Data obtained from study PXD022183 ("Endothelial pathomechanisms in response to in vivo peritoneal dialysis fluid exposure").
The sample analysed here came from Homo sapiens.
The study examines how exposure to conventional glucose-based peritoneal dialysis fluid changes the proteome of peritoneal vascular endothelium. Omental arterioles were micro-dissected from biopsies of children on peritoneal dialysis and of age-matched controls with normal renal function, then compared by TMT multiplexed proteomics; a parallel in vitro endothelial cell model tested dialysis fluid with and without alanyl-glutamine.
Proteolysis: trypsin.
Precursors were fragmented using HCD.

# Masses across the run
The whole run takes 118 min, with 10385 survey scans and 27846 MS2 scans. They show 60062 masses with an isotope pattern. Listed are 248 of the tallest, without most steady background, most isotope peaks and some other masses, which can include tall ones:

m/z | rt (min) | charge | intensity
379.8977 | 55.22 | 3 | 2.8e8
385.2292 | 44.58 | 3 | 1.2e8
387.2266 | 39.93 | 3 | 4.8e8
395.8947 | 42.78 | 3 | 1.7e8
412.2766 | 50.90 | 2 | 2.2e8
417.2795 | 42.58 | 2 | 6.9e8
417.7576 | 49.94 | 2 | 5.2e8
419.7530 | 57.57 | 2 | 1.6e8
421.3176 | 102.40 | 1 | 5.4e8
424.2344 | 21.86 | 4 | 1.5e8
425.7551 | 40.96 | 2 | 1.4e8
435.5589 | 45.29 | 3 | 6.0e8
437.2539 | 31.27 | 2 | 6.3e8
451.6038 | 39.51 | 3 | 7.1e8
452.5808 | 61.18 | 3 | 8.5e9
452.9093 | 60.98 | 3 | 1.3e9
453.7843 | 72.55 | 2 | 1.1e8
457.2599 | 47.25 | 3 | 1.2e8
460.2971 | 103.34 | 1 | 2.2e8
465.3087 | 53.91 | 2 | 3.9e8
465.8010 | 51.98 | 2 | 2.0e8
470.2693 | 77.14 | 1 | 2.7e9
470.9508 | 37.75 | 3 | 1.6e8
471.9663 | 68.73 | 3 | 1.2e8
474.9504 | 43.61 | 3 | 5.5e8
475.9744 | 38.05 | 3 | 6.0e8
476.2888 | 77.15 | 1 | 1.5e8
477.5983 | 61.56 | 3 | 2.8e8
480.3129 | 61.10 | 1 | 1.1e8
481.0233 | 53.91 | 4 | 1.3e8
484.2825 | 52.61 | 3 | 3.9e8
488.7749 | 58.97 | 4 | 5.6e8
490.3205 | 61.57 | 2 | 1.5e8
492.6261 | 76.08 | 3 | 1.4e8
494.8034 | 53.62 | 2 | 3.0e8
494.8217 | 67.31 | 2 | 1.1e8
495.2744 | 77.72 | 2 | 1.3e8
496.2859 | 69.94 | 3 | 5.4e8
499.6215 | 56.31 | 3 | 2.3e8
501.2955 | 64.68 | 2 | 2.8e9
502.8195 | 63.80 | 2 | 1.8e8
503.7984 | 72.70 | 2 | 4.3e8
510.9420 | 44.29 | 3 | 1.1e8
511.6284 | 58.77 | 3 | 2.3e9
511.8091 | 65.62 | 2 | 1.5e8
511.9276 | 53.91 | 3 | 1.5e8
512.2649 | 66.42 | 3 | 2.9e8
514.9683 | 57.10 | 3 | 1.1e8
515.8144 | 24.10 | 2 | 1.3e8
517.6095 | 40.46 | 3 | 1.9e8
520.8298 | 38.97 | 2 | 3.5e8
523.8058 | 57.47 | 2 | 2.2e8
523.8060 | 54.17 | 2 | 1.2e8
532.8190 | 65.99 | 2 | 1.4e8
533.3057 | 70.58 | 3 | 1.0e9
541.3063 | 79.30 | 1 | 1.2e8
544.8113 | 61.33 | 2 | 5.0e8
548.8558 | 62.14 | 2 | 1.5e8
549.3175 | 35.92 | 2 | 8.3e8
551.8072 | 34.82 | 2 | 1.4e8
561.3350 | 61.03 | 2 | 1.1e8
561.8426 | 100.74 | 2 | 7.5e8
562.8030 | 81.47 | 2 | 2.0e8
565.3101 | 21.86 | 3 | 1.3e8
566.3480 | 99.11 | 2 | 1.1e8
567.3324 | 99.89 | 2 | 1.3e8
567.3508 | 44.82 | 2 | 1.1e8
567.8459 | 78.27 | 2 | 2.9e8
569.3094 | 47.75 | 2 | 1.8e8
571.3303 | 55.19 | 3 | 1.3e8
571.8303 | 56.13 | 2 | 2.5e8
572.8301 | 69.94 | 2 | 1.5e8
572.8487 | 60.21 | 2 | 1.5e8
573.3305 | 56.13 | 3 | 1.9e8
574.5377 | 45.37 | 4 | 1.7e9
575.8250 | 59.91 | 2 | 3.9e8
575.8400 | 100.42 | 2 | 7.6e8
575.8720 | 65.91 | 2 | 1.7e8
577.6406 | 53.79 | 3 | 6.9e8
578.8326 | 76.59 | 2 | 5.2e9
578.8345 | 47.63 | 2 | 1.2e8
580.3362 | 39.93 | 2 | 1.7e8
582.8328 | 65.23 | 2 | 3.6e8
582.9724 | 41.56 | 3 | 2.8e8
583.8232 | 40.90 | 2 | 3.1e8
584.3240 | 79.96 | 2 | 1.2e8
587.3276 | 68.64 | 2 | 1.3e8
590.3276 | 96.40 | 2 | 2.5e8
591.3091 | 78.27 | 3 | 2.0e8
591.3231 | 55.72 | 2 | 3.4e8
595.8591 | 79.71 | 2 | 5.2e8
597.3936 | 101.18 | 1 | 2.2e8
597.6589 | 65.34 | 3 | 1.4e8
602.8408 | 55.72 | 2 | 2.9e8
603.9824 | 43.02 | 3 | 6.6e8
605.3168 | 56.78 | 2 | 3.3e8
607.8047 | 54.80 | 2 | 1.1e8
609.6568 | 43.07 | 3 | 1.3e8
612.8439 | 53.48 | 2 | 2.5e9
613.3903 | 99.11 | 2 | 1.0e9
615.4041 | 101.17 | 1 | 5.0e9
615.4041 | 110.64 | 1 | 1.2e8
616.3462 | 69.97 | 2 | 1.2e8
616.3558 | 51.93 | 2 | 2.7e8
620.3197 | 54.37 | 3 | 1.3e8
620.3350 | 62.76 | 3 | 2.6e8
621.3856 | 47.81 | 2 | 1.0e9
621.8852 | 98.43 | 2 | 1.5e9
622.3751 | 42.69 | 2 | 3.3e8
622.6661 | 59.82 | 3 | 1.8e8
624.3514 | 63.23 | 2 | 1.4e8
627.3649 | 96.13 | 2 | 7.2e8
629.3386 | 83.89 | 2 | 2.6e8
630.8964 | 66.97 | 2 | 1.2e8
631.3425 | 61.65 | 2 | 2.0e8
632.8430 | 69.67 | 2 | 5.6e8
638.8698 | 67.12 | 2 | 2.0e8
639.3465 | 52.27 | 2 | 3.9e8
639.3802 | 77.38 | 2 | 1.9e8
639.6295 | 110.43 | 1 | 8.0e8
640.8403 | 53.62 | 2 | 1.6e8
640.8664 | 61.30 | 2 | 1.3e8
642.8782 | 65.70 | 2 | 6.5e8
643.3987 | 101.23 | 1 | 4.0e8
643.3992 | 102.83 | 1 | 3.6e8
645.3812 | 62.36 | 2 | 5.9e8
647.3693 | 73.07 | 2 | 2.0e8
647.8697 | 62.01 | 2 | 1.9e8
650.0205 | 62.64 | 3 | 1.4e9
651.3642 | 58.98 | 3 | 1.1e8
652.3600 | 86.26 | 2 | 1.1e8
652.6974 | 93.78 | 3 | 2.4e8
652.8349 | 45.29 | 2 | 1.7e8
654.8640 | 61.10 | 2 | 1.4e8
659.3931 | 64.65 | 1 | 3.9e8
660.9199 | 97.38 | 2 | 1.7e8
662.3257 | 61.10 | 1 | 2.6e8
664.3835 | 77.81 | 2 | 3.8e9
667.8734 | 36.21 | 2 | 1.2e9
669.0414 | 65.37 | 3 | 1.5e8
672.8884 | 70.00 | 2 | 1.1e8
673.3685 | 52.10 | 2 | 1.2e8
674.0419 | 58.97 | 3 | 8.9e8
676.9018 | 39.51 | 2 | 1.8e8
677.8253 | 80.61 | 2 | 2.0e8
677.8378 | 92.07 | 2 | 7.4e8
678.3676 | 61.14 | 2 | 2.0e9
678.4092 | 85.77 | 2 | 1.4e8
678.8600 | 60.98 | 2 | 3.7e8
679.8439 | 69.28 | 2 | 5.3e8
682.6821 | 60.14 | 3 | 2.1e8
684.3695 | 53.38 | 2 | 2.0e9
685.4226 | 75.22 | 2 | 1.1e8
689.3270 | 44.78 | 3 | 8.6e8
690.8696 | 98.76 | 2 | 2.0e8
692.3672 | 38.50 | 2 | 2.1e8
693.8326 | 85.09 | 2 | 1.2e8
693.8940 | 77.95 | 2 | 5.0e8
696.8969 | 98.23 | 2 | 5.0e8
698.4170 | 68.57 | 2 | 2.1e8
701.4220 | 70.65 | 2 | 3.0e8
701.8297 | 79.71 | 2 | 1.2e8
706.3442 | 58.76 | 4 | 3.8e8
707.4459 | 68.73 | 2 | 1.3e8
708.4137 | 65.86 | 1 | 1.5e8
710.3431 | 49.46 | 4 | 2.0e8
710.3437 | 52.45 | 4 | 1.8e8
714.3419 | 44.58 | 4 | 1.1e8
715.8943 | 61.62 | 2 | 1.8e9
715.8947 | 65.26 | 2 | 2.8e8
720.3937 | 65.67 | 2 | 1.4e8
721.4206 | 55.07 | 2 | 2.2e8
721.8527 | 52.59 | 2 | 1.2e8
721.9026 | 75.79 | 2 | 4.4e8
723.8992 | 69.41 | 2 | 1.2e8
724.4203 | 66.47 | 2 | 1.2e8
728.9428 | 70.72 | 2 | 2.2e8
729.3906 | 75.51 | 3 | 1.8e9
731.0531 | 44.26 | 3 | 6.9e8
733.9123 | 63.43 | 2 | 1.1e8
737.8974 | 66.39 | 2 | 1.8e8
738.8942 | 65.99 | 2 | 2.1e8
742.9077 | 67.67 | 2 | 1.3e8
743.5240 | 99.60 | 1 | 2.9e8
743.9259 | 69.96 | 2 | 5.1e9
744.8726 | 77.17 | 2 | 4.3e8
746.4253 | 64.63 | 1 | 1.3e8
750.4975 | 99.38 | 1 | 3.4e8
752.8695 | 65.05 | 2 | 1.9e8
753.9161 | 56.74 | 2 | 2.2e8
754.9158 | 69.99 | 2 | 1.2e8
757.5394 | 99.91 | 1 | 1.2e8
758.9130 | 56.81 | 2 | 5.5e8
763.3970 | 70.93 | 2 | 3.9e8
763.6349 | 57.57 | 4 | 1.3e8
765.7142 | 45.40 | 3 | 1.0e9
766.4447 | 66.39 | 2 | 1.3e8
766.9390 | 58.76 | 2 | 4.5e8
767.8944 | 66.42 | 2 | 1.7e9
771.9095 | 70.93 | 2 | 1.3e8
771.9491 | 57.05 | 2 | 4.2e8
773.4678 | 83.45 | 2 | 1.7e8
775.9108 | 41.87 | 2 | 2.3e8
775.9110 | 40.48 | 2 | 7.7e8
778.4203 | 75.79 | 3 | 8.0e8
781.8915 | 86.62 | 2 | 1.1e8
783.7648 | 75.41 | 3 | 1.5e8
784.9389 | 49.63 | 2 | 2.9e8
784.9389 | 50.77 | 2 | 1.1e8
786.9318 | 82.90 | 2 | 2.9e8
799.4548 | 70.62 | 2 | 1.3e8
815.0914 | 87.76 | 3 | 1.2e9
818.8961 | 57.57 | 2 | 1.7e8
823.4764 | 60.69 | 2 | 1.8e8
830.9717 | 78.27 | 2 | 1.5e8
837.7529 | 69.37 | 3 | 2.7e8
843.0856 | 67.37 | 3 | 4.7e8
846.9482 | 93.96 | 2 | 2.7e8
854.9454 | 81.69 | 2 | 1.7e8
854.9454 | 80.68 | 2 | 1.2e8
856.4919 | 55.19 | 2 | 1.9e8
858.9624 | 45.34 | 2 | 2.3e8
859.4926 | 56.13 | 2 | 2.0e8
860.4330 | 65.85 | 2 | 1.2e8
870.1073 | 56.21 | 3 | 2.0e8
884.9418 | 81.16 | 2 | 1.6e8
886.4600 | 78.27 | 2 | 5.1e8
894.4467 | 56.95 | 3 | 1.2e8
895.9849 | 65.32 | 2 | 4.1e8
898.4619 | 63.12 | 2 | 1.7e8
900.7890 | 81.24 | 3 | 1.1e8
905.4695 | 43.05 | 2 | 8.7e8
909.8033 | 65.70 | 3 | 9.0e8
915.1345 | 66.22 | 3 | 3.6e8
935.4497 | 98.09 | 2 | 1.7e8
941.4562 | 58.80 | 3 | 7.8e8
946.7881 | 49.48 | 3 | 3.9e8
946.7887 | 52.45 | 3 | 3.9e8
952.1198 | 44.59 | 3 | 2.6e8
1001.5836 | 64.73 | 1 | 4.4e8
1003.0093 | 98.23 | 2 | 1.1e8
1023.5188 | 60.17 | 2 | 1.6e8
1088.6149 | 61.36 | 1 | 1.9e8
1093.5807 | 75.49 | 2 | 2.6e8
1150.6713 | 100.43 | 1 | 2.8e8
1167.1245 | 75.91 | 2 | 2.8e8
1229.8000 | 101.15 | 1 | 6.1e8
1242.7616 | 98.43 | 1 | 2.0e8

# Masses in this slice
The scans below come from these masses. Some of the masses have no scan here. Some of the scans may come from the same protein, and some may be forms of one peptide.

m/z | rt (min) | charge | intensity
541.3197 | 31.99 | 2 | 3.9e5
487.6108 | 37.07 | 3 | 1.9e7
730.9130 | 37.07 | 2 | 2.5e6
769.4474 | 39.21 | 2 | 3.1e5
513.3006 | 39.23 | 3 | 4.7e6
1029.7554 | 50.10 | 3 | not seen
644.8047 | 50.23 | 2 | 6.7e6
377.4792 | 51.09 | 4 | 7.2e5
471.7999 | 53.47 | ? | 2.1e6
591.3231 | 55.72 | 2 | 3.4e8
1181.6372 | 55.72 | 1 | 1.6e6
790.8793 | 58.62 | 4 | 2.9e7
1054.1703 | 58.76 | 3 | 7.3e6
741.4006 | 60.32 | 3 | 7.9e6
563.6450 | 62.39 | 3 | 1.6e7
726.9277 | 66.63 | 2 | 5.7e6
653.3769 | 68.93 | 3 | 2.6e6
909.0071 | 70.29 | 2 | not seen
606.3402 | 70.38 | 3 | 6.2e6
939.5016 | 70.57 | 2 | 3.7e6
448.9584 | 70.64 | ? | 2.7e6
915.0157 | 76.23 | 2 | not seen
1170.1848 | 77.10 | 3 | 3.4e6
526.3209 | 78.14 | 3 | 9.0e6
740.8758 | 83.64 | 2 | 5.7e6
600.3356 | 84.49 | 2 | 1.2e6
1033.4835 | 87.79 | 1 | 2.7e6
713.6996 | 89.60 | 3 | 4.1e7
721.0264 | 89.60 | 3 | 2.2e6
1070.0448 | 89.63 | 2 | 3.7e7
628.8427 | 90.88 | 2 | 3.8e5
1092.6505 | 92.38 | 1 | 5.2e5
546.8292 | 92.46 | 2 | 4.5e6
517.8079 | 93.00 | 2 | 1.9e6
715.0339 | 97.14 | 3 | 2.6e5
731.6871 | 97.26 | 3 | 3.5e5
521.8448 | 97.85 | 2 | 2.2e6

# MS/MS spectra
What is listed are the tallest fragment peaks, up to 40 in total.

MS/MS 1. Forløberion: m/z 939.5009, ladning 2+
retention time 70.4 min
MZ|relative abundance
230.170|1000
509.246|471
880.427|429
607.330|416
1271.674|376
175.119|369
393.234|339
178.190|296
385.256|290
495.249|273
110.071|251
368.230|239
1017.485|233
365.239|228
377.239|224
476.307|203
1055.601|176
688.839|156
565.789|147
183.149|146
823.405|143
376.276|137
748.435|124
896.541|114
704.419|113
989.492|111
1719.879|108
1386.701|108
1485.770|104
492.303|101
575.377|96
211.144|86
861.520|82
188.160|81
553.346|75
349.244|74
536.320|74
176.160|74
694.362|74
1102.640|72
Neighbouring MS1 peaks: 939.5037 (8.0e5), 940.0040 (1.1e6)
Peak labels:
175.119 y1
385.256 y3
748.435 y6
861.520 y7
1055.601 y9
1271.674 y11
1386.701 y12
1485.770 y13
393.234 b1
492.303 b2
607.330 b3
694.362 b4
823.405 b5
880.427 b6
1017.485 b7
509.246 b7(2+)
565.789 b8(2+)
368.230 y3-NH3
688.839 b10-H2O(2+)
365.239 a1
989.492 a7
183.149 PI-CO internal
211.144 PI internal
110.071 imm. H
230.170 cleaved tag
Likeliest peptide: [TMT6plex]-YVDSEGHLYTVPIR
Match confidence: 0.99

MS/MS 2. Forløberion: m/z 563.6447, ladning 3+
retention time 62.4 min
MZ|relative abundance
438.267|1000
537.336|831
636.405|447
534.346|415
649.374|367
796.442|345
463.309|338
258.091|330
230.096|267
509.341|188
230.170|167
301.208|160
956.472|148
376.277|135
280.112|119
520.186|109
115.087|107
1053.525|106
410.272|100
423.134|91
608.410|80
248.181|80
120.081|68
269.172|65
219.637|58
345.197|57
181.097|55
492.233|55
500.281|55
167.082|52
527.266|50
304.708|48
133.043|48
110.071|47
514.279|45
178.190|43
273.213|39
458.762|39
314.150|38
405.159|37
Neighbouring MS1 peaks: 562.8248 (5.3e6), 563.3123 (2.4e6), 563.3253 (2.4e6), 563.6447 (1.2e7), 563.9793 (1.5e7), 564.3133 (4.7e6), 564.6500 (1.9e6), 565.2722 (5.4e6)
Peak labels:
376.277 y1
463.309 y2
534.346 y3
649.374 y4
796.442 y5
956.472 y6
1053.525 y7
527.266 y7(2+)
301.208 b1
438.267 b2
219.637 b2(2+)
537.336 b3
269.172 b3(2+)
636.405 b4
273.213 a1
410.272 a2
509.341 a3
608.410 a4
230.096 PC[Carbamidomethyl]-CO internal
258.091 PC[Carbamidomethyl] internal
405.159 PC[Carbamidomethyl]F internal
423.134 C[Carbamidomethyl]FD internal
520.186 PC[Carbamidomethyl]FD internal
110.071 imm. H
120.081 imm. F
133.043 imm. C(cam)
230.170 cleaved tag
Likeliest peptide: [TMT6plex]-AHVVPC[Carbamidomethyl]FDASK[TMT6plex]
Match confidence: 0.99

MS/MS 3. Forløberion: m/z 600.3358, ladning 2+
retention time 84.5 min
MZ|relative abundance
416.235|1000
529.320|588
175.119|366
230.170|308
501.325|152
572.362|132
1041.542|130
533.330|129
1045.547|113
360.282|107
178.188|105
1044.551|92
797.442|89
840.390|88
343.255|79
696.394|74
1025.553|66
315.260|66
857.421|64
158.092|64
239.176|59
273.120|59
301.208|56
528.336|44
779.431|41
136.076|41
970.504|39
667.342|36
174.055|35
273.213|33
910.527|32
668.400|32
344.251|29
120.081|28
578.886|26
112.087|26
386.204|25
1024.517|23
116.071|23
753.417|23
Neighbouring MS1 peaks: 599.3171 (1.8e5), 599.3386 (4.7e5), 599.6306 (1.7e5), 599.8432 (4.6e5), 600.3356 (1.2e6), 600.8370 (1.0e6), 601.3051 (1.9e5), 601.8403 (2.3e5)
Peak labels:
175.119 y1
667.342 y5
857.421 y6
343.255 b1
533.330 b2
696.394 b3
797.442 b4
910.527 b5
1025.553 b6
158.092 y1-NH3
273.120 y2-NH3
386.204 y3-NH3
840.390 y6-NH3
779.431 b4-H2O
315.260 a1
668.400 a3
112.087 imm. R-NH3
136.076 imm. Y
230.170 cleaved tag
Likeliest peptide: [TMT6plex]-LW[Trp->Kynurenin]YTLDR
Match confidence: 0.90

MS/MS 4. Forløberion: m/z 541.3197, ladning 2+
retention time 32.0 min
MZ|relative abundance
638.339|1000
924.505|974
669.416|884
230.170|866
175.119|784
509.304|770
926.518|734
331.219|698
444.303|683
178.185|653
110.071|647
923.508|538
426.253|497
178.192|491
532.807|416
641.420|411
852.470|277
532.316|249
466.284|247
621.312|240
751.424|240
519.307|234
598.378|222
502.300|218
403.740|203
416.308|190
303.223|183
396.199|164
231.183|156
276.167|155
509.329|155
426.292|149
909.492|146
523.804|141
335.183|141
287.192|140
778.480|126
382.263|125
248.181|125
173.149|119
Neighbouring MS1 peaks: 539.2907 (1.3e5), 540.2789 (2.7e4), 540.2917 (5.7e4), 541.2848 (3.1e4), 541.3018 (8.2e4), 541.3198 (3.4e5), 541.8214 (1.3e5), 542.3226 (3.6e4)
Peak labels:
175.119 y1
276.167 y2
638.339 y6
751.424 y7
331.219 b1
444.303 b2
598.378 b4
669.416 b5
403.740 b6(2+)
396.199 y3-NH3
621.312 y6-NH3
426.292 b2-H2O
303.223 a1
416.308 a2
641.420 a5
532.316 parent-H2O(2+)
532.807 parent-NH3(2+)
110.071 imm. H
230.170 cleaved tag
Likeliest peptide: [TMT6plex]-TLPGAHTR
Match confidence: 0.99

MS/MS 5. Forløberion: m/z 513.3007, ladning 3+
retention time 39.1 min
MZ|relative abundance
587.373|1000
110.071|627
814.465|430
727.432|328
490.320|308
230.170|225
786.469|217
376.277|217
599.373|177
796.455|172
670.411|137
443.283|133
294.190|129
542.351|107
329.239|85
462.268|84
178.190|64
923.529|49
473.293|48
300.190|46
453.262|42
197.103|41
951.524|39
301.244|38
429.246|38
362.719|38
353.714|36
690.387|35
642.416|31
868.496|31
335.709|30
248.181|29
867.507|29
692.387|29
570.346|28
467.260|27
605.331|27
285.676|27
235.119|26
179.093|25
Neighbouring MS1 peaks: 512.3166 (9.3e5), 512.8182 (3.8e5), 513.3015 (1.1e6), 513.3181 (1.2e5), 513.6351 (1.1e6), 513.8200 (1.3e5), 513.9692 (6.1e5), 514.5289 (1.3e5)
Peak labels:
376.277 y1
490.320 y2
587.373 y3
294.190 y3(2+)
362.719 y4(2+)
605.331 y10(2+)
329.239 b1
443.283 b2
542.351 b3
599.373 b4
670.411 b5
727.432 b6
814.465 b7
951.524 b8
473.293 y2-NH3
570.346 y3-NH3
285.676 y3-NH3(2+)
796.455 b7-H2O
467.260 b8-H2O(2+)
301.244 a1
642.416 a5
786.469 a7
923.529 a8
235.119 HP internal
110.071 imm. H
230.170 cleaved tag
Likeliest peptide: [TMT6plex]-VNVGAGSHPNK[TMT6plex]
Match confidence: 0.99

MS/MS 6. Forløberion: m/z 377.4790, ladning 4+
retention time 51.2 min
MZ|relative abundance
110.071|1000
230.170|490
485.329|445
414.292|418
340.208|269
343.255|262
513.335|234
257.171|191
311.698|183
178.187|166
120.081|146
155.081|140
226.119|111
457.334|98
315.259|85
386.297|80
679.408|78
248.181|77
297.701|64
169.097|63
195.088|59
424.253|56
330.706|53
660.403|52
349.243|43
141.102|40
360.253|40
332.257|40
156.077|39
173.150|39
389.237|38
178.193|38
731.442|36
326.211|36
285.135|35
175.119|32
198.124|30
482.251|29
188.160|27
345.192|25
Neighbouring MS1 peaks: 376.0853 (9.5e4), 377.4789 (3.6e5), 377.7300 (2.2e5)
Peak labels:
513.335 y2
257.171 y2(2+)
660.403 y3
330.706 y3(2+)
731.442 y4
343.255 b1
414.292 b2
485.329 b3
311.698 b4(2+)
679.408 b5
340.208 b5(2+)
424.253 b7(2+)
315.259 a1
386.297 a2
457.334 a3
141.102 PA-CO internal
155.081 GP internal
169.097 PA internal
195.088 HG internal
226.119 GPA internal
285.135 FH internal
110.071 imm. H
120.081 imm. F
230.170 cleaved tag
Likeliest peptide: [TMT6plex]-LAAHGPAFHK[TMT6plex]
Match confidence: 0.99

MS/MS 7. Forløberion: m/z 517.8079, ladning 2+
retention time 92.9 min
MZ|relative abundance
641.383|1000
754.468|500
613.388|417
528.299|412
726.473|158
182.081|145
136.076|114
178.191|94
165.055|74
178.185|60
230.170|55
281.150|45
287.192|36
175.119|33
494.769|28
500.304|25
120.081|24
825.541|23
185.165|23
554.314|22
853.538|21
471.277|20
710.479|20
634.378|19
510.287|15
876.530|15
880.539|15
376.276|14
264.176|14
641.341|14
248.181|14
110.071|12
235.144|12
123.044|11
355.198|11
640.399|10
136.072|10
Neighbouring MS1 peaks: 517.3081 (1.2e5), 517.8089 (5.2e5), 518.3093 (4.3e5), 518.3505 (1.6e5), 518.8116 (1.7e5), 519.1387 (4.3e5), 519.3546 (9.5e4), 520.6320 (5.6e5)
Peak labels:
182.081 y1
281.150 y2
287.192 b1
471.277 b3
528.299 b4
641.383 b5
754.468 b6
853.538 b7
510.287 b4-H2O
500.304 a4
613.388 a5
726.473 a6
825.541 a7
355.198 PSGL internal
136.076 imm. Y
230.170 cleaved tag
Likeliest peptide: [TMT6plex]-GPSGLLVY
Match confidence: 0.99

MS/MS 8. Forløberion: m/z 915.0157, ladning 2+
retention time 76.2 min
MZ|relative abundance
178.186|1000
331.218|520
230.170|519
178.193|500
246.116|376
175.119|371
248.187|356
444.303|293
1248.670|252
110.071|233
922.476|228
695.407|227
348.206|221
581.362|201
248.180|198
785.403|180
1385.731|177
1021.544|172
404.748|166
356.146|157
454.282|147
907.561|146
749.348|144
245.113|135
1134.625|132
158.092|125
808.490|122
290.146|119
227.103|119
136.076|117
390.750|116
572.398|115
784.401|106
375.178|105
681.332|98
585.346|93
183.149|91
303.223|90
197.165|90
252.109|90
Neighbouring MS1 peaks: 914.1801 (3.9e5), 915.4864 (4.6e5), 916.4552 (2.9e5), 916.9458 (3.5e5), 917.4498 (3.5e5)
Peak labels:
175.119 y1
681.332 y6
922.476 y8
1021.544 y9
1134.625 y10
1248.670 y11
1385.731 y12
331.218 b1
444.303 b2
581.362 b3
695.407 b4
808.490 b5
907.561 b6
158.092 y1-NH3
303.223 a1
252.109 HN internal
110.071 imm. H
136.076 imm. Y
230.170 cleaved tag
Likeliest peptide: [TMT6plex]-TLHNLVIQYASQGR
Match confidence: 0.99

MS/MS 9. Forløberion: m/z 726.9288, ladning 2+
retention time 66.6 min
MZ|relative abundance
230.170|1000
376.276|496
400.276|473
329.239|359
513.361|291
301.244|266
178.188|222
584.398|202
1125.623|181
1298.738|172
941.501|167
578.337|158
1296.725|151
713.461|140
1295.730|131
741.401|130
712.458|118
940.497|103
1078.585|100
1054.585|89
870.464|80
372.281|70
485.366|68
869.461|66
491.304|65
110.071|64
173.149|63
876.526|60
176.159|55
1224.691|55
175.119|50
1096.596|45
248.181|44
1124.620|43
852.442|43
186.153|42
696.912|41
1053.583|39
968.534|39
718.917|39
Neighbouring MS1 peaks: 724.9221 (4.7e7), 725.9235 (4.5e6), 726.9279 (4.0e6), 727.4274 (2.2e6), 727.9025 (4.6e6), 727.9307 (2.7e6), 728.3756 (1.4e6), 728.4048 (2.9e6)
Peak labels:
376.276 y1
491.304 y2
578.337 y3
741.401 y4
869.461 y5
940.497 y6
1053.583 y7
1124.620 y8
329.239 b1
400.276 b2
513.361 b3
584.398 b4
712.458 b5
301.244 a1
372.281 a2
485.366 a3
230.170 cleaved tag
Likeliest peptide: [TMT6plex]-VALAQYSDK[TMT6plex]
Match confidence: 0.99

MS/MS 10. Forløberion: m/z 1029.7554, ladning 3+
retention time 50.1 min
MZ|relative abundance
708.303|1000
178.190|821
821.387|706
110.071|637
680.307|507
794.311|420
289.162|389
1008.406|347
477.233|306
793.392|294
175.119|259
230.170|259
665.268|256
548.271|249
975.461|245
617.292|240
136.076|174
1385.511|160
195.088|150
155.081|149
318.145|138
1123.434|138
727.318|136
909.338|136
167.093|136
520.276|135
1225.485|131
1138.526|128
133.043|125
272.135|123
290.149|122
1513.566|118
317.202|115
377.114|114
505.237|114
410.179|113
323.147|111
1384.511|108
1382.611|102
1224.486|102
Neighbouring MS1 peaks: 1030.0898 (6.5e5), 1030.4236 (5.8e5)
Peak labels:
175.119 y1
289.162 y2
505.237 y4
665.268 y5
794.311 y6
909.338 y7
1008.406 y8
1123.434 y9
1224.486 y10
1384.511 y11
317.202 b1
477.233 b2
548.271 b3
708.303 b4
821.387 b5
975.461 b7
1138.526 b8
272.135 y2-NH3
520.276 a3
680.307 a4
793.392 a5
155.081 PG internal
167.093 GH-CO internal
195.088 GH internal
318.145 PGY internal
323.147 GHQ internal
377.114 C[Carbamidomethyl]TD internal
110.071 imm. H
133.043 imm. C(cam)
136.076 imm. Y
230.170 cleaved tag
1225.485 y10+i
1385.511 y11+i
Likeliest peptide: [TMT6plex]-SC[Carbamidomethyl]AC[Carbamidomethyl]LPGYAGDGHQC[Carbamidomethyl]TDVDEC[Carbamidomethyl]SENR
Match confidence: 0.99

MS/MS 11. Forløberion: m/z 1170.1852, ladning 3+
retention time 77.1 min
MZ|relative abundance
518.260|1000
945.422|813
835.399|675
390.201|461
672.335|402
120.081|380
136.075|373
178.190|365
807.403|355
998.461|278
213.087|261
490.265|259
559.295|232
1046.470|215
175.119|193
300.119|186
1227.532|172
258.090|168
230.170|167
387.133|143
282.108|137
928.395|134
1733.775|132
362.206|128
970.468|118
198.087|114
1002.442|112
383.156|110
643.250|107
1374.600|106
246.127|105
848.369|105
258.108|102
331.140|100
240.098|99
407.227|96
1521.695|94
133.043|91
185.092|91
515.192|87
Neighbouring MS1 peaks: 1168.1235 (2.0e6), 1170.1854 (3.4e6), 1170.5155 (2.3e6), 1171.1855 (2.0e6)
Peak labels:
175.119 y1
559.295 y4
848.369 y6
945.422 y7
1046.470 y8
1521.695 y13
1733.775 y15
390.201 b1
518.260 b2
672.335 b4
835.399 b5
998.461 b6
1227.532 b9
1374.600 b10
928.395 y7-NH3
362.206 a1
490.265 a2
807.403 a5
970.468 a6
185.092 PD-CO internal
213.087 PD internal
240.098 EQ-H2O internal
258.090 PC[Carbamidomethyl] internal
258.108 EQ internal
282.108 PDS-H2O internal
300.119 PDS internal
387.133 PC[Carbamidomethyl]E internal
515.192 PC[Carbamidomethyl]EQ internal
643.250 PC[Carbamidomethyl]EQQ internal
120.081 imm. F
133.043 imm. C(cam)
136.075 imm. Y
230.170 cleaved tag
Likeliest peptide: [TMT6plex]-C[Carbamidomethyl]QPGYYGDGFQC[Carbamidomethyl]IPDSTSSLTPC[Carbamidomethyl]EQQQR
Match confidence: 0.99

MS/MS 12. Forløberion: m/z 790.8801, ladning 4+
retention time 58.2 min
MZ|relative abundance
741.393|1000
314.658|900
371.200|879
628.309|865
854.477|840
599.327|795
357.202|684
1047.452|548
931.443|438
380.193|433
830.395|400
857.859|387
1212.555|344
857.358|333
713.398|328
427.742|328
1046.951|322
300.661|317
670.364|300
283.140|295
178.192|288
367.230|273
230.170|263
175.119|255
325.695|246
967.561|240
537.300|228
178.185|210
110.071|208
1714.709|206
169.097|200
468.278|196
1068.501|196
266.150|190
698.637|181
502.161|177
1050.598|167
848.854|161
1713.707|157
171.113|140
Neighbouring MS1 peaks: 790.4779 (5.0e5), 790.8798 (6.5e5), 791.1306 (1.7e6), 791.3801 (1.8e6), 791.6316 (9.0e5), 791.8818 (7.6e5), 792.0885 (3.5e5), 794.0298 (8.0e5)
Peak labels:
175.119 y1
599.327 y6
670.364 y7
830.395 y8
931.443 y9
1068.501 y10
1212.555 y12
1713.707 y16
857.358 y16(2+)
1046.951 y20(2+)
367.230 b1
468.278 b2
628.309 b3
314.658 b3(2+)
741.393 b4
371.200 b4(2+)
854.477 b5
427.742 b5(2+)
967.561 b6
1050.598 b7-H2O
713.398 a4
169.097 PA internal
266.150 PPA internal
283.140 PAN internal
380.193 PPAN internal
502.161 PC[Carbamidomethyl]ED internal
110.071 imm. H
230.170 cleaved tag
857.859 y16(2+)+i
1047.452 y20(2+)+i
1714.709 y16+i
Likeliest peptide: [TMT6plex]-HTC[Carbamidomethyl]ILITPPANPC[Carbamidomethyl]EDGSHTC[Carbamidomethyl]APAGQAR
Match confidence: 0.99

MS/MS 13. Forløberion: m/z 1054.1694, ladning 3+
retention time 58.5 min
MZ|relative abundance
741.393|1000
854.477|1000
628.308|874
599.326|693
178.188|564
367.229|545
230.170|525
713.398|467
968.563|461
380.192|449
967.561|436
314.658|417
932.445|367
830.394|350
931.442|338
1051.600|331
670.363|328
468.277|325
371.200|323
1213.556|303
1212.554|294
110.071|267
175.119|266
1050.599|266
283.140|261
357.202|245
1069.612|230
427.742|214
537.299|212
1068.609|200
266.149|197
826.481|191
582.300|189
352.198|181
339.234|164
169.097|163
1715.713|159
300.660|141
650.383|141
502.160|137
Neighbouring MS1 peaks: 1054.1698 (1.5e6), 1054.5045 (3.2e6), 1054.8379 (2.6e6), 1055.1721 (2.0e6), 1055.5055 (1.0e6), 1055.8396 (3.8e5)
The same neutral mass as scan 12, in a different charge state and at about the same time. Recurring here: that scan's b5(2+), b6, y1, y6, y7, y8, y9 and y12.
Peak labels:
175.119 y1
599.326 y6
670.363 y7
830.394 y8
931.442 y9
1212.554 y12
367.229 b1
468.277 b2
628.308 b3
314.658 b3(2+)
741.393 b4
371.200 b4(2+)
854.477 b5
427.742 b5(2+)
967.561 b6
1068.609 b7
582.300 y6-NH3
1050.599 b7-H2O
339.234 a1
713.398 a4
826.481 a5
169.097 PA internal
266.149 PPA internal
283.140 PAN internal
380.192 PPAN internal
502.160 PC[Carbamidomethyl]ED internal
110.071 imm. H
230.170 cleaved tag
932.445 y9+i
968.563 b6+i
1051.600 b7-H2O+i
1069.612 b7+i
1213.556 y12+i
Likeliest peptide: [TMT6plex]-HTC[Carbamidomethyl]ILITPPANPC[Carbamidomethyl]EDGSHTC[Carbamidomethyl]APAGQAR
Match confidence: 0.99

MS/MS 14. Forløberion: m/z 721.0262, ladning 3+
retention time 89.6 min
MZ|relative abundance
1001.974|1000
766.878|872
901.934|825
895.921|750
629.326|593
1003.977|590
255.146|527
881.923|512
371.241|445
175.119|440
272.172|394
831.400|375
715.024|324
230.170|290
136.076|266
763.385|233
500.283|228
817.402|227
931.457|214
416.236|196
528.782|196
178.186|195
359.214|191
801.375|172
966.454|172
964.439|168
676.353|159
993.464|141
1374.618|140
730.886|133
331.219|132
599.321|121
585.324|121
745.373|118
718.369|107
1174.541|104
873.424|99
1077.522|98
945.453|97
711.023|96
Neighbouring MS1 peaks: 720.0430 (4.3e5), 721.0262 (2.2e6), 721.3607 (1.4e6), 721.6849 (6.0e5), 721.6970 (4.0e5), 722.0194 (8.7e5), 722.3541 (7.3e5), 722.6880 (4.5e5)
Peak labels: -
Likeliest peptide: unknown

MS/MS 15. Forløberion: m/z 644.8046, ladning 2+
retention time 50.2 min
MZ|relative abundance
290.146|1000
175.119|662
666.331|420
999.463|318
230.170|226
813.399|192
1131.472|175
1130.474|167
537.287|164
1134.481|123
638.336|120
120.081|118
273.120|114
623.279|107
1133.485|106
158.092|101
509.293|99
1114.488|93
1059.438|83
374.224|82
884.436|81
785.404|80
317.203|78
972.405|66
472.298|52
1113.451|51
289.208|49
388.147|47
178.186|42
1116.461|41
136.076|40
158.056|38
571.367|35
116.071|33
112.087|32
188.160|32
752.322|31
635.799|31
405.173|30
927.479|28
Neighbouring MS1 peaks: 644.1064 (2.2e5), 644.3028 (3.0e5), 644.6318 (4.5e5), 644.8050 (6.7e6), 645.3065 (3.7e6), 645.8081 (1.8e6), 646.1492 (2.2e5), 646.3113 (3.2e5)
Peak labels:
175.119 y1
290.146 y2
405.173 y3
623.279 y5
752.322 y6
972.405 y8
317.203 b1
374.224 b2
537.287 b3
666.331 b4
813.399 b5
884.436 b6
999.463 b7
1114.488 b8
158.092 y1-NH3
273.120 y2-NH3
388.147 y3-NH3
289.208 a1
509.293 a3
638.336 a4
785.404 a5
635.799 parent-H2O(2+)
112.087 imm. R-NH3
120.081 imm. F
136.076 imm. Y
230.170 cleaved tag
Likeliest peptide: [TMT6plex]-SGYEFADDR
Match confidence: 0.99

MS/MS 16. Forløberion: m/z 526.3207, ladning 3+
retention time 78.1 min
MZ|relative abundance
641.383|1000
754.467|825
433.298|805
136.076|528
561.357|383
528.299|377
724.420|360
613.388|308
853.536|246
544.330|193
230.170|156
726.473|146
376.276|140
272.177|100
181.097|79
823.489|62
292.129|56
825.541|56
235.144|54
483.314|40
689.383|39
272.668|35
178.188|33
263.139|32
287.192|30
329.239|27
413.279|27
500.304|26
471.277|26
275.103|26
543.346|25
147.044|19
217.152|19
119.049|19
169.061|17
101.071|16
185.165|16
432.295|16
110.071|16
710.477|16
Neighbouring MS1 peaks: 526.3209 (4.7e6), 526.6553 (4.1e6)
Against scan 7, the neutral mass is about 542.34 Da heavier. The peaks in common include scan 7's b1, b3, b4, b5, b6 and b7. Shifted by that mass: that scan's y1 to 724.420 (y4 here), y2 to 823.489 (y5 here).
Peak labels:
376.276 y1
433.298 y2
217.152 y2(2+)
561.357 y3
724.420 y4
823.489 y5
287.192 b1
471.277 b3
528.299 b4
641.383 b5
754.467 b6
853.536 b7
543.346 y3-H2O
544.330 y3-NH3
272.668 y3-NH3(2+)
500.304 a4
613.388 a5
726.473 a6
825.541 a7
235.144 VY-CO internal
263.139 VY internal
292.129 YQ internal
101.071 imm. Q
136.076 imm. Y
230.170 cleaved tag
Likeliest peptide: [TMT6plex]-GPSGLLVYQGK[TMT6plex]
Match confidence: 0.99

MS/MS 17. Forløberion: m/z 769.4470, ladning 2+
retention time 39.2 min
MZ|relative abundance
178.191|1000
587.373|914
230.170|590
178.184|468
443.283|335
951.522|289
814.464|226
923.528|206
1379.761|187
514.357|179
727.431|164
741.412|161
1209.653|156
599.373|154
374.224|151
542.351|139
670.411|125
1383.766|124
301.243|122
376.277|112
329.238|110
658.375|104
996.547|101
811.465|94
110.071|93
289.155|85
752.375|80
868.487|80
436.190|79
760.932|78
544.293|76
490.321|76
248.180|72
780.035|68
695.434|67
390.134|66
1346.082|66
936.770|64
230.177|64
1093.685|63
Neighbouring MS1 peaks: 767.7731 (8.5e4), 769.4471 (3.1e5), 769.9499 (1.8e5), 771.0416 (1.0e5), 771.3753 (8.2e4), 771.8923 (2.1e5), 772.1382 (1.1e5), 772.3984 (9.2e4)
The same neutral mass as scan 5, in a different charge state and at about the same time. Recurring here: scan 5's b4, b5, b6, b7, b8, y1, y2 and y3.
Peak labels:
376.277 y1
490.321 y2
587.373 y3
811.465 y5
868.487 y6
996.547 y8
1209.653 y10
329.238 b1
443.283 b2
542.351 b3
599.373 b4
670.411 b5
727.431 b6
814.464 b7
951.522 b8
301.243 a1
514.357 a3
923.528 a8
760.932 parent-NH3(2+)
110.071 imm. H
230.170 cleaved tag
Likeliest peptide: [TMT6plex]-VNVGAGSHPNK[TMT6plex]
Match confidence: 0.99

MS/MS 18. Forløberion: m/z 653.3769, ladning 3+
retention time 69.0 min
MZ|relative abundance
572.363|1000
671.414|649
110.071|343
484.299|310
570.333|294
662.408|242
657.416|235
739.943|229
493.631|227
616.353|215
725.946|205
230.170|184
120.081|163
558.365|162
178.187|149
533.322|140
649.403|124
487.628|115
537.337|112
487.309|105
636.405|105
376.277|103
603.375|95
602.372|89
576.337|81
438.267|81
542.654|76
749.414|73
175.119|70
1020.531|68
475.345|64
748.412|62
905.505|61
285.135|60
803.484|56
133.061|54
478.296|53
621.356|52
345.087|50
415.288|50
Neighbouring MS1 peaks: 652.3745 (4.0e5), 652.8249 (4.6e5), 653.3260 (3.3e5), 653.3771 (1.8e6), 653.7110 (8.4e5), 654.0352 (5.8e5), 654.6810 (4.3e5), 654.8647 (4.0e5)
Peak labels:
133.061 y1
487.309 b3
616.353 b4
572.363 b7(2+)
671.414 b9(2+)
739.943 b10(2+)
662.408 b9-H2O(2+)
285.135 HF internal
415.288 GK[TMT6plex] internal
657.416 ELGK[TMT6plex] internal
110.071 imm. H
120.081 imm. F
230.170 cleaved tag
Likeliest peptide: [TMT6plex]-TGVELGK[TMT6plex]PTHFTVN
Match confidence: 0.65
Not ruled out: something else (0.35)

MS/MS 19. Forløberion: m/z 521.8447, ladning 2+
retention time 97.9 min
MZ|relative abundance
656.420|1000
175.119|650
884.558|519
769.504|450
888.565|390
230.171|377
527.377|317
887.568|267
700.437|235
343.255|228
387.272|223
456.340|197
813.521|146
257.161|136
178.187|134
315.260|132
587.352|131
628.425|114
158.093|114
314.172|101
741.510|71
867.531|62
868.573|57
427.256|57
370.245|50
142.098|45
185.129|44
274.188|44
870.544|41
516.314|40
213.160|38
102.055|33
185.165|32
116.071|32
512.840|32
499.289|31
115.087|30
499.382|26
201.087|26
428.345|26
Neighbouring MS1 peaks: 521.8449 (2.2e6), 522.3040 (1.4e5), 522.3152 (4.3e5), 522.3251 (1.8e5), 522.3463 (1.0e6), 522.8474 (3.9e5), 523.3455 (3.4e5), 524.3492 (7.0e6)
Peak labels:
175.119 y1
274.188 y2
387.272 y3
516.314 y4
587.352 y5
700.437 y6
343.255 b1
456.340 b2
527.377 b3
656.420 b4
769.504 b5
868.573 b6
158.093 y1-NH3
257.161 y2-NH3
370.245 y3-NH3
499.289 y4-NH3
315.260 a1
428.345 a2
499.382 a3
628.425 a4
741.510 a5
512.840 parent-H2O(2+)
185.129 LA internal
185.165 LV-CO internal
201.087 AE internal
213.160 LV internal
314.172 LAE internal
427.256 LAEL internal
102.055 imm. E
230.171 cleaved tag
Likeliest peptide: [TMT6plex]-LLAELVR
Match confidence: 0.99

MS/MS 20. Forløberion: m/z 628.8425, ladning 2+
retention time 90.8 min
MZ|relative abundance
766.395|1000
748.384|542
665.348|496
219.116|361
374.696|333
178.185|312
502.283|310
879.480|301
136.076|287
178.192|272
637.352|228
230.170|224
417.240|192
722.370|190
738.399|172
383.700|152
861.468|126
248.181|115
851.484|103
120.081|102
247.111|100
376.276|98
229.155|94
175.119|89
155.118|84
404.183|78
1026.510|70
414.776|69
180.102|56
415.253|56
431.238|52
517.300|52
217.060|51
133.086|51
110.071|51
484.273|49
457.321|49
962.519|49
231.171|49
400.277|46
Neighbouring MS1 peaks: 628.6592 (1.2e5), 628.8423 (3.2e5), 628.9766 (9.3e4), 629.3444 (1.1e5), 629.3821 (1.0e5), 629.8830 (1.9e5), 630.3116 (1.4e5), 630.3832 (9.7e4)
Peak labels:
231.171 y2
415.253 b3
502.283 b4
665.348 b5
766.395 b6
879.480 b7
1026.510 b8
484.273 b4-H2O
748.384 b6-H2O
861.468 b7-H2O
962.519 b8-CH4SO
637.352 a5
738.399 a6
851.484 a7
219.116 M[Oxidation]V-CO internal
247.111 M[Oxidation]V internal
136.076 imm. Y
230.170 cleaved tag
Likeliest peptide: [TMT6plex]-GAGSYTIM[Oxidation]VL
Match confidence: 0.99

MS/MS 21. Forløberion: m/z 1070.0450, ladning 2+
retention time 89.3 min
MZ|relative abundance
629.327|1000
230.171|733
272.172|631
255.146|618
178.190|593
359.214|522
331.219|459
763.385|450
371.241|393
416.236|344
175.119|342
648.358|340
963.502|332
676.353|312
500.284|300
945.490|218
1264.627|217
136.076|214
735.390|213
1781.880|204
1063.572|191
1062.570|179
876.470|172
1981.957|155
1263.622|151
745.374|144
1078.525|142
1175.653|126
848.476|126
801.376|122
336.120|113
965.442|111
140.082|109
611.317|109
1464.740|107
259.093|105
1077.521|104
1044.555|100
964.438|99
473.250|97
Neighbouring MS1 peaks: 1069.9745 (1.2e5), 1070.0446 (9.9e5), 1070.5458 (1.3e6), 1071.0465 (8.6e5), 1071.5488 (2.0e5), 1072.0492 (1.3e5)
Peak labels:
175.119 y1
272.172 y2
371.241 y3
500.284 y4
629.327 y5
801.376 y7
964.438 y8
1077.521 y9
1263.622 y11
359.214 b1
416.236 b2
676.353 b4
763.385 b5
876.470 b6
963.502 b7
1062.570 b8
1175.653 b9
255.146 y2-NH3
611.317 y5-H2O
745.374 b5-H2O
945.490 b7-H2O
1044.555 b8-H2O
331.219 a1
648.358 a4
735.390 a5
848.476 a6
259.093 EE internal
336.120 YGD internal
136.076 imm. Y
230.171 cleaved tag
965.442 y8+i
1063.572 b8+i
1264.627 y11+i
Likeliest peptide: [TMT6plex]-EGPYSISVLYGDEEVPR
Match confidence: 0.99

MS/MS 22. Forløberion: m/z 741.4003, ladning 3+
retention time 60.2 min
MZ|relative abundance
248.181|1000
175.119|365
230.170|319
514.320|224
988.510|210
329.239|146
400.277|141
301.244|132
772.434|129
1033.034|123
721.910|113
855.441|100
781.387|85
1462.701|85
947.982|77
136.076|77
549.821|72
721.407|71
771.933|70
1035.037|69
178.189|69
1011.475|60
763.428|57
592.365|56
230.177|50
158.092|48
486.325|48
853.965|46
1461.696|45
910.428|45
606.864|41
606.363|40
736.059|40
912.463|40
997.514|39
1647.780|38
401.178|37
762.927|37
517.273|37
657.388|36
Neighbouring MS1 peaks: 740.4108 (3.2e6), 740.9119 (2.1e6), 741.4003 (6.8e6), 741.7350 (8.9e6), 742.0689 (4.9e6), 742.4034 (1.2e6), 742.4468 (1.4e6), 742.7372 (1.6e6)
Peak labels:
175.119 y1
517.273 y4
781.387 y6
910.428 y7
1011.475 y8
158.092 y1-NH3
401.178 y3-NH3
1461.696 y13-H2O
136.076 imm. Y
230.170 cleaved tag
1462.701 y13-H2O+i
Likeliest peptide: [TMT6plex]-ARVANPSGNLTETYVQDR at M+2
Match confidence: 0.85
Not ruled out: something else (0.15)

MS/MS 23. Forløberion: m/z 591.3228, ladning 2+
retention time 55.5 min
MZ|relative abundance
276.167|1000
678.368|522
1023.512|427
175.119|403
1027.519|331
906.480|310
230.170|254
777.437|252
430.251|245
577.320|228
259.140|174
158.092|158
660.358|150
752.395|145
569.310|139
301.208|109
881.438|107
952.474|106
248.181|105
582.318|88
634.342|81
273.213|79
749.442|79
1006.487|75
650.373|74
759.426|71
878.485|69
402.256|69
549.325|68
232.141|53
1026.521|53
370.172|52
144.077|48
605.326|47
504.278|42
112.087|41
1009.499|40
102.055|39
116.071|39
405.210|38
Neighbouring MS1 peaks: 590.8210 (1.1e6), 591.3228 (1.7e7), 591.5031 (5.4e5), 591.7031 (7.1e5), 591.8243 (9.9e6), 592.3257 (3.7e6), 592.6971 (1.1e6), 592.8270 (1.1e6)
Peak labels:
175.119 y1
276.167 y2
405.210 y3
504.278 y4
605.326 y5
752.395 y6
881.438 y7
301.208 b1
430.251 b2
577.320 b3
678.368 b4
777.437 b5
906.480 b6
158.092 y1-NH3
259.140 y2-NH3
660.358 b4-H2O
759.426 b5-H2O
273.213 a1
402.256 a2
549.325 a3
650.373 a4
749.442 a5
878.485 a6
582.318 parent-H2O(2+)
102.055 imm. E
112.087 imm. R-NH3
230.170 cleaved tag
Likeliest peptide: [TMT6plex]-AEFTVETR
Match confidence: 0.99

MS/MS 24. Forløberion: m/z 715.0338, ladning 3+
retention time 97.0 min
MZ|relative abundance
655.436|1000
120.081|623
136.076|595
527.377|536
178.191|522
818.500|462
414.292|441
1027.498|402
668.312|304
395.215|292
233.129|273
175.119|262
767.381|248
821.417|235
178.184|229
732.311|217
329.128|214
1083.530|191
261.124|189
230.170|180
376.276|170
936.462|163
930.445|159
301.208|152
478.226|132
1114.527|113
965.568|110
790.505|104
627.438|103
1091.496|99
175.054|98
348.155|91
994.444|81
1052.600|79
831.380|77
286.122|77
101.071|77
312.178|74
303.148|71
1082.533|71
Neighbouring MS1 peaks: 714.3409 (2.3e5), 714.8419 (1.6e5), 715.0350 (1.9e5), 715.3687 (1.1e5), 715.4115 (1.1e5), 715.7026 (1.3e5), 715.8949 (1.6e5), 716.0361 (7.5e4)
Peak labels:
175.119 y1
312.178 y2
732.311 y6
831.380 y7
994.444 y8
1091.496 y9
301.208 b1
414.292 b2
527.377 b3
655.436 b4
818.500 b5
965.568 b6
1052.600 b7
395.215 y3-CH4SO
668.312 y6-CH4SO
767.381 y7-CH4SO
930.445 y8-CH4SO
1027.498 y9-CH4SO
1114.527 y10-CH4SO
627.438 a4
790.505 a5
233.129 PY-CO internal
261.124 PY internal
348.155 SPY internal
101.071 imm. Q
120.081 imm. F
136.076 imm. Y
230.170 cleaved tag
Likeliest peptide: [TMT6plex]-ALIQYFSPYVSADM[Oxidation]HR
Match confidence: 0.99

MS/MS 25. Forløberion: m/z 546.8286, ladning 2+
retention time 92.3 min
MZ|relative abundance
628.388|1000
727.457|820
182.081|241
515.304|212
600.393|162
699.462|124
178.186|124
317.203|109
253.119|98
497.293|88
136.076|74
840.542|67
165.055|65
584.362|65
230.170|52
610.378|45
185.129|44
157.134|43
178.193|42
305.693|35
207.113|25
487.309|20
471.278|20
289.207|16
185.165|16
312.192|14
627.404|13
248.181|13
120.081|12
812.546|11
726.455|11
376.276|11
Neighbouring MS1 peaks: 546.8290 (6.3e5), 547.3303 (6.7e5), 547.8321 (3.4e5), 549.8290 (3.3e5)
Peak labels:
182.081 y1
253.119 y2
317.203 b1
515.304 b3
628.388 b4
727.457 b5
840.542 b6
497.293 b3-H2O
610.378 b4-H2O
289.207 a1
487.309 a3
600.393 a4
699.462 a5
812.546 a6
157.134 IA-CO internal
185.129 IA internal
312.192 PTL internal
136.076 imm. Y
230.170 cleaved tag
Likeliest peptide: [TMT6plex]-SPTLVIAY
Match confidence: 0.99

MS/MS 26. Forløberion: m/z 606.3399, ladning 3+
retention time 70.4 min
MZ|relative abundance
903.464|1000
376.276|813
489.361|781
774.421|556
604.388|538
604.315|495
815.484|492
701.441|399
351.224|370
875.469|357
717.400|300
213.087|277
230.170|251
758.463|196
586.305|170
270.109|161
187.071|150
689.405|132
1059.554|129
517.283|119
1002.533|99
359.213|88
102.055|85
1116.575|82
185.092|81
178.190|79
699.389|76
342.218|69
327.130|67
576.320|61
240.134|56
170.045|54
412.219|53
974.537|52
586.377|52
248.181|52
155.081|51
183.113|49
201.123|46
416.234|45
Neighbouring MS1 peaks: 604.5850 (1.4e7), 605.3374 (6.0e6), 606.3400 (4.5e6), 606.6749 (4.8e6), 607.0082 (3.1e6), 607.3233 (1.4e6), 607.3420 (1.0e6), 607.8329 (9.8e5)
Peak labels:
376.276 y1
489.361 y2
604.388 y3
701.441 y4
351.224 y4(2+)
758.463 y5
815.484 y6
359.213 b1
416.234 b2
517.283 b3
604.315 b4
717.400 b5
774.421 b6
903.464 b7
1002.533 b8
1059.554 b9
1116.575 b10
586.377 y3-H2O
342.218 y4-H2O(2+)
586.305 b4-H2O
699.389 b5-H2O
576.320 a4
689.405 a5
875.469 a7
974.537 a8
155.081 GP internal
183.113 SL-H2O internal
185.092 PD-CO internal
187.071 GE internal
201.123 SL internal
213.087 PD internal
270.109 GPD internal
327.130 GGPD internal
102.055 imm. E
230.170 cleaved tag
Likeliest peptide: [TMT6plex]-EGTSLGEVGGPDLK[TMT6plex]
Match confidence: 0.99

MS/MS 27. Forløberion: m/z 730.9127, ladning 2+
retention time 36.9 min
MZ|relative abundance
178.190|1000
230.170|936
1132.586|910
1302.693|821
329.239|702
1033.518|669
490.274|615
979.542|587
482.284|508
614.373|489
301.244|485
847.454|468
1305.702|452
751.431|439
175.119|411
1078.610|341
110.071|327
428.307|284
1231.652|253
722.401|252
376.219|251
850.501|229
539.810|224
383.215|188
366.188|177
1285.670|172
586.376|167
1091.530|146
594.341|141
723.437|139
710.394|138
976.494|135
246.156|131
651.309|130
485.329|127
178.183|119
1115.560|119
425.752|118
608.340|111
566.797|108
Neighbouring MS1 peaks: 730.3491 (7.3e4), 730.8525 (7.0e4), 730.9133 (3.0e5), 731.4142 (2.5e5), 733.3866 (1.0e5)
Peak labels:
175.119 y1
246.156 y2
383.215 y3
482.284 y4
710.394 y6
847.454 y7
976.494 y8
1033.518 y9
1132.586 y10
566.797 y10(2+)
329.239 b1
428.307 b2
485.329 b3
614.373 b4
751.431 b5
376.219 b5(2+)
850.501 b6
425.752 b6(2+)
979.542 b7
490.274 b7(2+)
1078.610 b8
539.810 b8(2+)
608.340 b9(2+)
366.188 y3-NH3
1115.560 y10-NH3
301.244 a1
586.376 a4
723.437 a5
722.401 parent-NH3(2+)
110.071 imm. H
230.170 cleaved tag
Likeliest peptide: [TMT6plex]-VVGEHVEVHAR
Match confidence: 0.99

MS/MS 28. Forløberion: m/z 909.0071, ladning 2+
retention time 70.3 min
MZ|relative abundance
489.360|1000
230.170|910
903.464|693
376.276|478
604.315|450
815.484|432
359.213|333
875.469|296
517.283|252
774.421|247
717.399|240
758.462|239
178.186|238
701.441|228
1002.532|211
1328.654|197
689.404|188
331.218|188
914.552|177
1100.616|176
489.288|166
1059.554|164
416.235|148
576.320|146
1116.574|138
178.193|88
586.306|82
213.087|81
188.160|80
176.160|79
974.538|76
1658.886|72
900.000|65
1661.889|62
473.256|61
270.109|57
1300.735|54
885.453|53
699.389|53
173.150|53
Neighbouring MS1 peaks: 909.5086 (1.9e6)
The same neutral mass as scan 26, in a different charge state and at about the same time. The peaks in common include scan 26's b8, b9, b10, y1, y2, y4, y5 and y6.
Peak labels:
376.276 y1
489.360 y2
701.441 y4
758.462 y5
815.484 y6
914.552 y7
1100.616 y9
1300.735 y11
359.213 b1
416.235 b2
517.283 b3
604.315 b4
717.399 b5
774.421 b6
903.464 b7
1002.532 b8
1059.554 b9
1116.574 b10
1328.654 b12
586.306 b4-H2O
699.389 b5-H2O
885.453 b7-H2O
331.218 a1
489.288 a3
576.320 a4
689.404 a5
875.469 a7
974.538 a8
900.000 parent-H2O(2+)
213.087 PD internal
270.109 GPD internal
230.170 cleaved tag
Likeliest peptide: [TMT6plex]-EGTSLGEVGGPDLK[TMT6plex]
Match confidence: 0.99

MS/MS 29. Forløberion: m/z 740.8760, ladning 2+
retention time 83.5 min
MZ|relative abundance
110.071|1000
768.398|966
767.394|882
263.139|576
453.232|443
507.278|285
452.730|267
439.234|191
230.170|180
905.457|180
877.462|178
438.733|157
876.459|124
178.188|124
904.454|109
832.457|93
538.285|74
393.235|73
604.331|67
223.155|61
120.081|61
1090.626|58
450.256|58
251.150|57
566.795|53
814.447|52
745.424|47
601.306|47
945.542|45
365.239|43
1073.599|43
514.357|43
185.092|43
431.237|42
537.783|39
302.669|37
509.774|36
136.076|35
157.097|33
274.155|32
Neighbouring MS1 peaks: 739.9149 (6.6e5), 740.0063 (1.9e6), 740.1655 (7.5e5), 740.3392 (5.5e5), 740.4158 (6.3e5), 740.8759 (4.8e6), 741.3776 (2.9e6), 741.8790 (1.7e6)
Peak labels:
263.139 y2
393.235 b1
450.256 b2
507.278 b3
604.331 b4
767.394 b5
904.454 b6
452.730 b6(2+)
537.783 b8(2+)
365.239 a1
876.459 a6
157.097 SP-CO internal
185.092 SP internal
223.155 HI-CO internal
251.150 HI internal
110.071 imm. H
120.081 imm. F
136.076 imm. Y
230.170 cleaved tag
Likeliest peptide: [TMT6plex]-YGGPYHIGGSPF
Match confidence: 0.99

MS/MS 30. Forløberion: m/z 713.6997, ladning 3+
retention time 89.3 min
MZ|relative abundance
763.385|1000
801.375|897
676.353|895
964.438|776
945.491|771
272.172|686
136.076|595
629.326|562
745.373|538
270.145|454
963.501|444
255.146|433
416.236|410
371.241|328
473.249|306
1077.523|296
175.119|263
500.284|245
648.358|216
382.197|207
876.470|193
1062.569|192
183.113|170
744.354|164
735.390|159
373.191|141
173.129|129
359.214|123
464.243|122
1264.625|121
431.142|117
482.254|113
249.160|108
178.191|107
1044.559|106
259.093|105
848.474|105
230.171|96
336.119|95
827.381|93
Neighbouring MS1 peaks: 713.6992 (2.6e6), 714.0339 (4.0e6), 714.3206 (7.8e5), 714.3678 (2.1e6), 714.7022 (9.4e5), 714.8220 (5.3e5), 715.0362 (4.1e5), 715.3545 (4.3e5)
The same neutral mass as scan 21, at another charge and at about the same time. The peaks in common include that scan's y1, y2, y3, y4, y5, y7, y8 and y9.
Peak labels:
175.119 y1
272.172 y2
371.241 y3
500.284 y4
629.326 y5
744.354 y6
801.375 y7
964.438 y8
1077.523 y9
359.214 b1
416.236 b2
676.353 b4
763.385 b5
876.470 b6
963.501 b7
1062.569 b8
255.146 y2-NH3
745.373 b5-H2O
945.491 b7-H2O
1044.559 b8-H2O
648.358 a4
735.390 a5
848.474 a6
259.093 EE internal
336.119 YGD internal
431.142 GDEE internal
136.076 imm. Y
230.171 cleaved tag
Likeliest peptide: [TMT6plex]-EGPYSISVLYGDEEVPR
Match confidence: 0.99

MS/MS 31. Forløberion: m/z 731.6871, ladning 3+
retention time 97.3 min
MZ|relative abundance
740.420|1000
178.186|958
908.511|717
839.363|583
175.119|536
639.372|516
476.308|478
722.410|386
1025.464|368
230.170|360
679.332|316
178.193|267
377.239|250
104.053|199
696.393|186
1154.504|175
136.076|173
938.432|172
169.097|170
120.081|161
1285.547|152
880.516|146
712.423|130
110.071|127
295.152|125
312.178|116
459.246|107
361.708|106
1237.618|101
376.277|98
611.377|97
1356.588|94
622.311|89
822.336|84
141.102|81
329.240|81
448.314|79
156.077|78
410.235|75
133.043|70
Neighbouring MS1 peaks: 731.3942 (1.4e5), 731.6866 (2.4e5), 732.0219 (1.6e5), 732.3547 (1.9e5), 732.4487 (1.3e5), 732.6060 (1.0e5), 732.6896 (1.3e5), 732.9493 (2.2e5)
Peak labels:
175.119 y1
312.178 y2
459.246 y3
622.311 y4
679.332 y5
839.363 y6
938.432 y7
1025.464 y8
1154.504 y9
1285.547 y10
1356.588 y11
377.239 b1
476.308 b2
639.372 b3
740.420 b4
908.511 b6
295.152 y2-NH3
822.336 y6-NH3
722.410 b4-H2O
1237.618 b9-H2O
448.314 a2
611.377 a3
712.423 a4
880.516 a6
141.102 PA-CO internal
169.097 PA internal
104.053 imm. M
110.071 imm. H
120.081 imm. F
133.043 imm. C(cam)
136.076 imm. Y
230.170 cleaved tag
Likeliest peptide: [TMT6plex]-FVYTPAMESVC[Carbamidomethyl]GYFHR
Match confidence: 0.99

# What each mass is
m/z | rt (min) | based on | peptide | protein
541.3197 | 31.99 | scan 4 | [TMT6plex]-TLPGAHTR | COL6A6
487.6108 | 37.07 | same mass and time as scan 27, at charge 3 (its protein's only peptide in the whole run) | [TMT6plex]-VVGEHVEVHAR | HSPB6 (rests on one peptide)
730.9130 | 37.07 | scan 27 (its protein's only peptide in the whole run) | [TMT6plex]-VVGEHVEVHAR | HSPB6 (rests on one peptide)
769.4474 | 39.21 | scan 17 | [TMT6plex]-VNVGAGSHPNK[TMT6plex] | FLNA
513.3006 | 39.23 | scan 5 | [TMT6plex]-VNVGAGSHPNK[TMT6plex] | FLNA
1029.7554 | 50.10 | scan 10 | [TMT6plex]-SC[Carbamidomethyl]AC[Carbamidomethyl]LPGYAGDGHQC[Carbamidomethyl]TDVDEC[Carbamidomethyl]SENR | NID2
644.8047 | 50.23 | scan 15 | [TMT6plex]-SGYEFADDR | NID2
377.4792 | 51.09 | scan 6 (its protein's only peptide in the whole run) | [TMT6plex]-LAAHGPAFHK[TMT6plex] | ENPP4 (rests on one peptide)
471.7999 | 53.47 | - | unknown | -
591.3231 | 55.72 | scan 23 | [TMT6plex]-AEFTVETR | FLNA
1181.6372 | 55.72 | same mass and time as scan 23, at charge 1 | [TMT6plex]-AEFTVETR | FLNA
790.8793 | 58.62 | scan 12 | [TMT6plex]-HTC[Carbamidomethyl]ILITPPANPC[Carbamidomethyl]EDGSHTC[Carbamidomethyl]APAGQAR | NID2
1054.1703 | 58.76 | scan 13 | [TMT6plex]-HTC[Carbamidomethyl]ILITPPANPC[Carbamidomethyl]EDGSHTC[Carbamidomethyl]APAGQAR | NID2
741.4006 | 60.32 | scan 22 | [TMT6plex]-ARVANPSGNLTETYVQDR at M+2 | FLNA
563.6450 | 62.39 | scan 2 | [TMT6plex]-AHVVPC[Carbamidomethyl]FDASK[TMT6plex] | FLNA
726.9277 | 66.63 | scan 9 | [TMT6plex]-VALAQYSDK[TMT6plex] | COL6A6
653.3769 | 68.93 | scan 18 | [TMT6plex]-TGVELGK[TMT6plex]PTHFTVN (uncertain) | FLNA, if the peptide is right
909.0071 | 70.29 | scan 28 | [TMT6plex]-EGTSLGEVGGPDLK[TMT6plex] | NID2
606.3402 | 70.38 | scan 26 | [TMT6plex]-EGTSLGEVGGPDLK[TMT6plex] | NID2
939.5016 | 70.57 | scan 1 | [TMT6plex]-YVDSEGHLYTVPIR | CAV1
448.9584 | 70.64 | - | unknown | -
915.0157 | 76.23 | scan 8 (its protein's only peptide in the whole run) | [TMT6plex]-TLHNLVIQYASQGR | KLC1 (or a close relative) (rests on one peptide)
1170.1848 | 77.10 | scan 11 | [TMT6plex]-C[Carbamidomethyl]QPGYYGDGFQC[Carbamidomethyl]IPDSTSSLTPC[Carbamidomethyl]EQQQR | NID2
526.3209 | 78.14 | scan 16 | [TMT6plex]-GPSGLLVYQGK[TMT6plex] | CYB5R3
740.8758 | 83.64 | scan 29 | [TMT6plex]-YGGPYHIGGSPF | FLNA
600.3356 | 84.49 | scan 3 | [TMT6plex]-LW[Trp->Kynurenin]YTLDR | CYB5R3 (or a close relative)
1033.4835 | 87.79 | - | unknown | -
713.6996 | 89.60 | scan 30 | [TMT6plex]-EGPYSISVLYGDEEVPR | FLNA
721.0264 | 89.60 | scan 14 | unknown | -
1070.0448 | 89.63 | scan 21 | [TMT6plex]-EGPYSISVLYGDEEVPR | FLNA
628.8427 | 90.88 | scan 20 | [TMT6plex]-GAGSYTIM[Oxidation]VL | FLNA
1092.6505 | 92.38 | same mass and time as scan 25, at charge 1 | [TMT6plex]-SPTLVIAY | DUSP3
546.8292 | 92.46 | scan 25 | [TMT6plex]-SPTLVIAY | DUSP3
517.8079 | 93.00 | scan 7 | [TMT6plex]-GPSGLLVY | CYB5R3
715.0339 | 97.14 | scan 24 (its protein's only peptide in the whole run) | [TMT6plex]-ALIQYFSPYVSADM[Oxidation]HR | GPS1 (rests on one peptide)
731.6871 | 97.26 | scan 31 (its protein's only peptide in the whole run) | [TMT6plex]-FVYTPAMESVC[Carbamidomethyl]GYFHR | TIMP1 (rests on one peptide)
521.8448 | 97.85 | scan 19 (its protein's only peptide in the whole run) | [TMT6plex]-LLAELVR | HUWE1 (or a close relative) (rests on one peptide)

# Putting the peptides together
- Scans 2, 5, 17, 20, 21, 22, 23, 29 and 30: 7 peptides of Filamin-A (FLNA, P21333). These scans cover residues 302-309, 761-771, 842-851, 1152-1162, 1295-1312, 1516-1532 and 2501-2512 of its 2647 residues. Scan 18 may belong here too.
- Scans 3, 7 and 16: 3 peptides of NADH-cytochrome b5 reductase 3 (CYB5R3, P00387). These scans cover residues 144-154 and 235-241 of its 301 residues. 1 of the peptides could also come from a close relative.
- Scans 4 and 9: 2 peptides of Collagen alpha-6(VI) chain (COL6A6, A6NMZ7). These scans cover residues 66-74 and 1857-1864 of its 2263 residues.
- Scans 10, 11, 12, 13, 15, 26 and 28: 5 peptides of Nidogen-2 (NID2, Q14112). These scans cover residues 367-380, 831-866, 876-900 and 918-945 of its 1375 residues.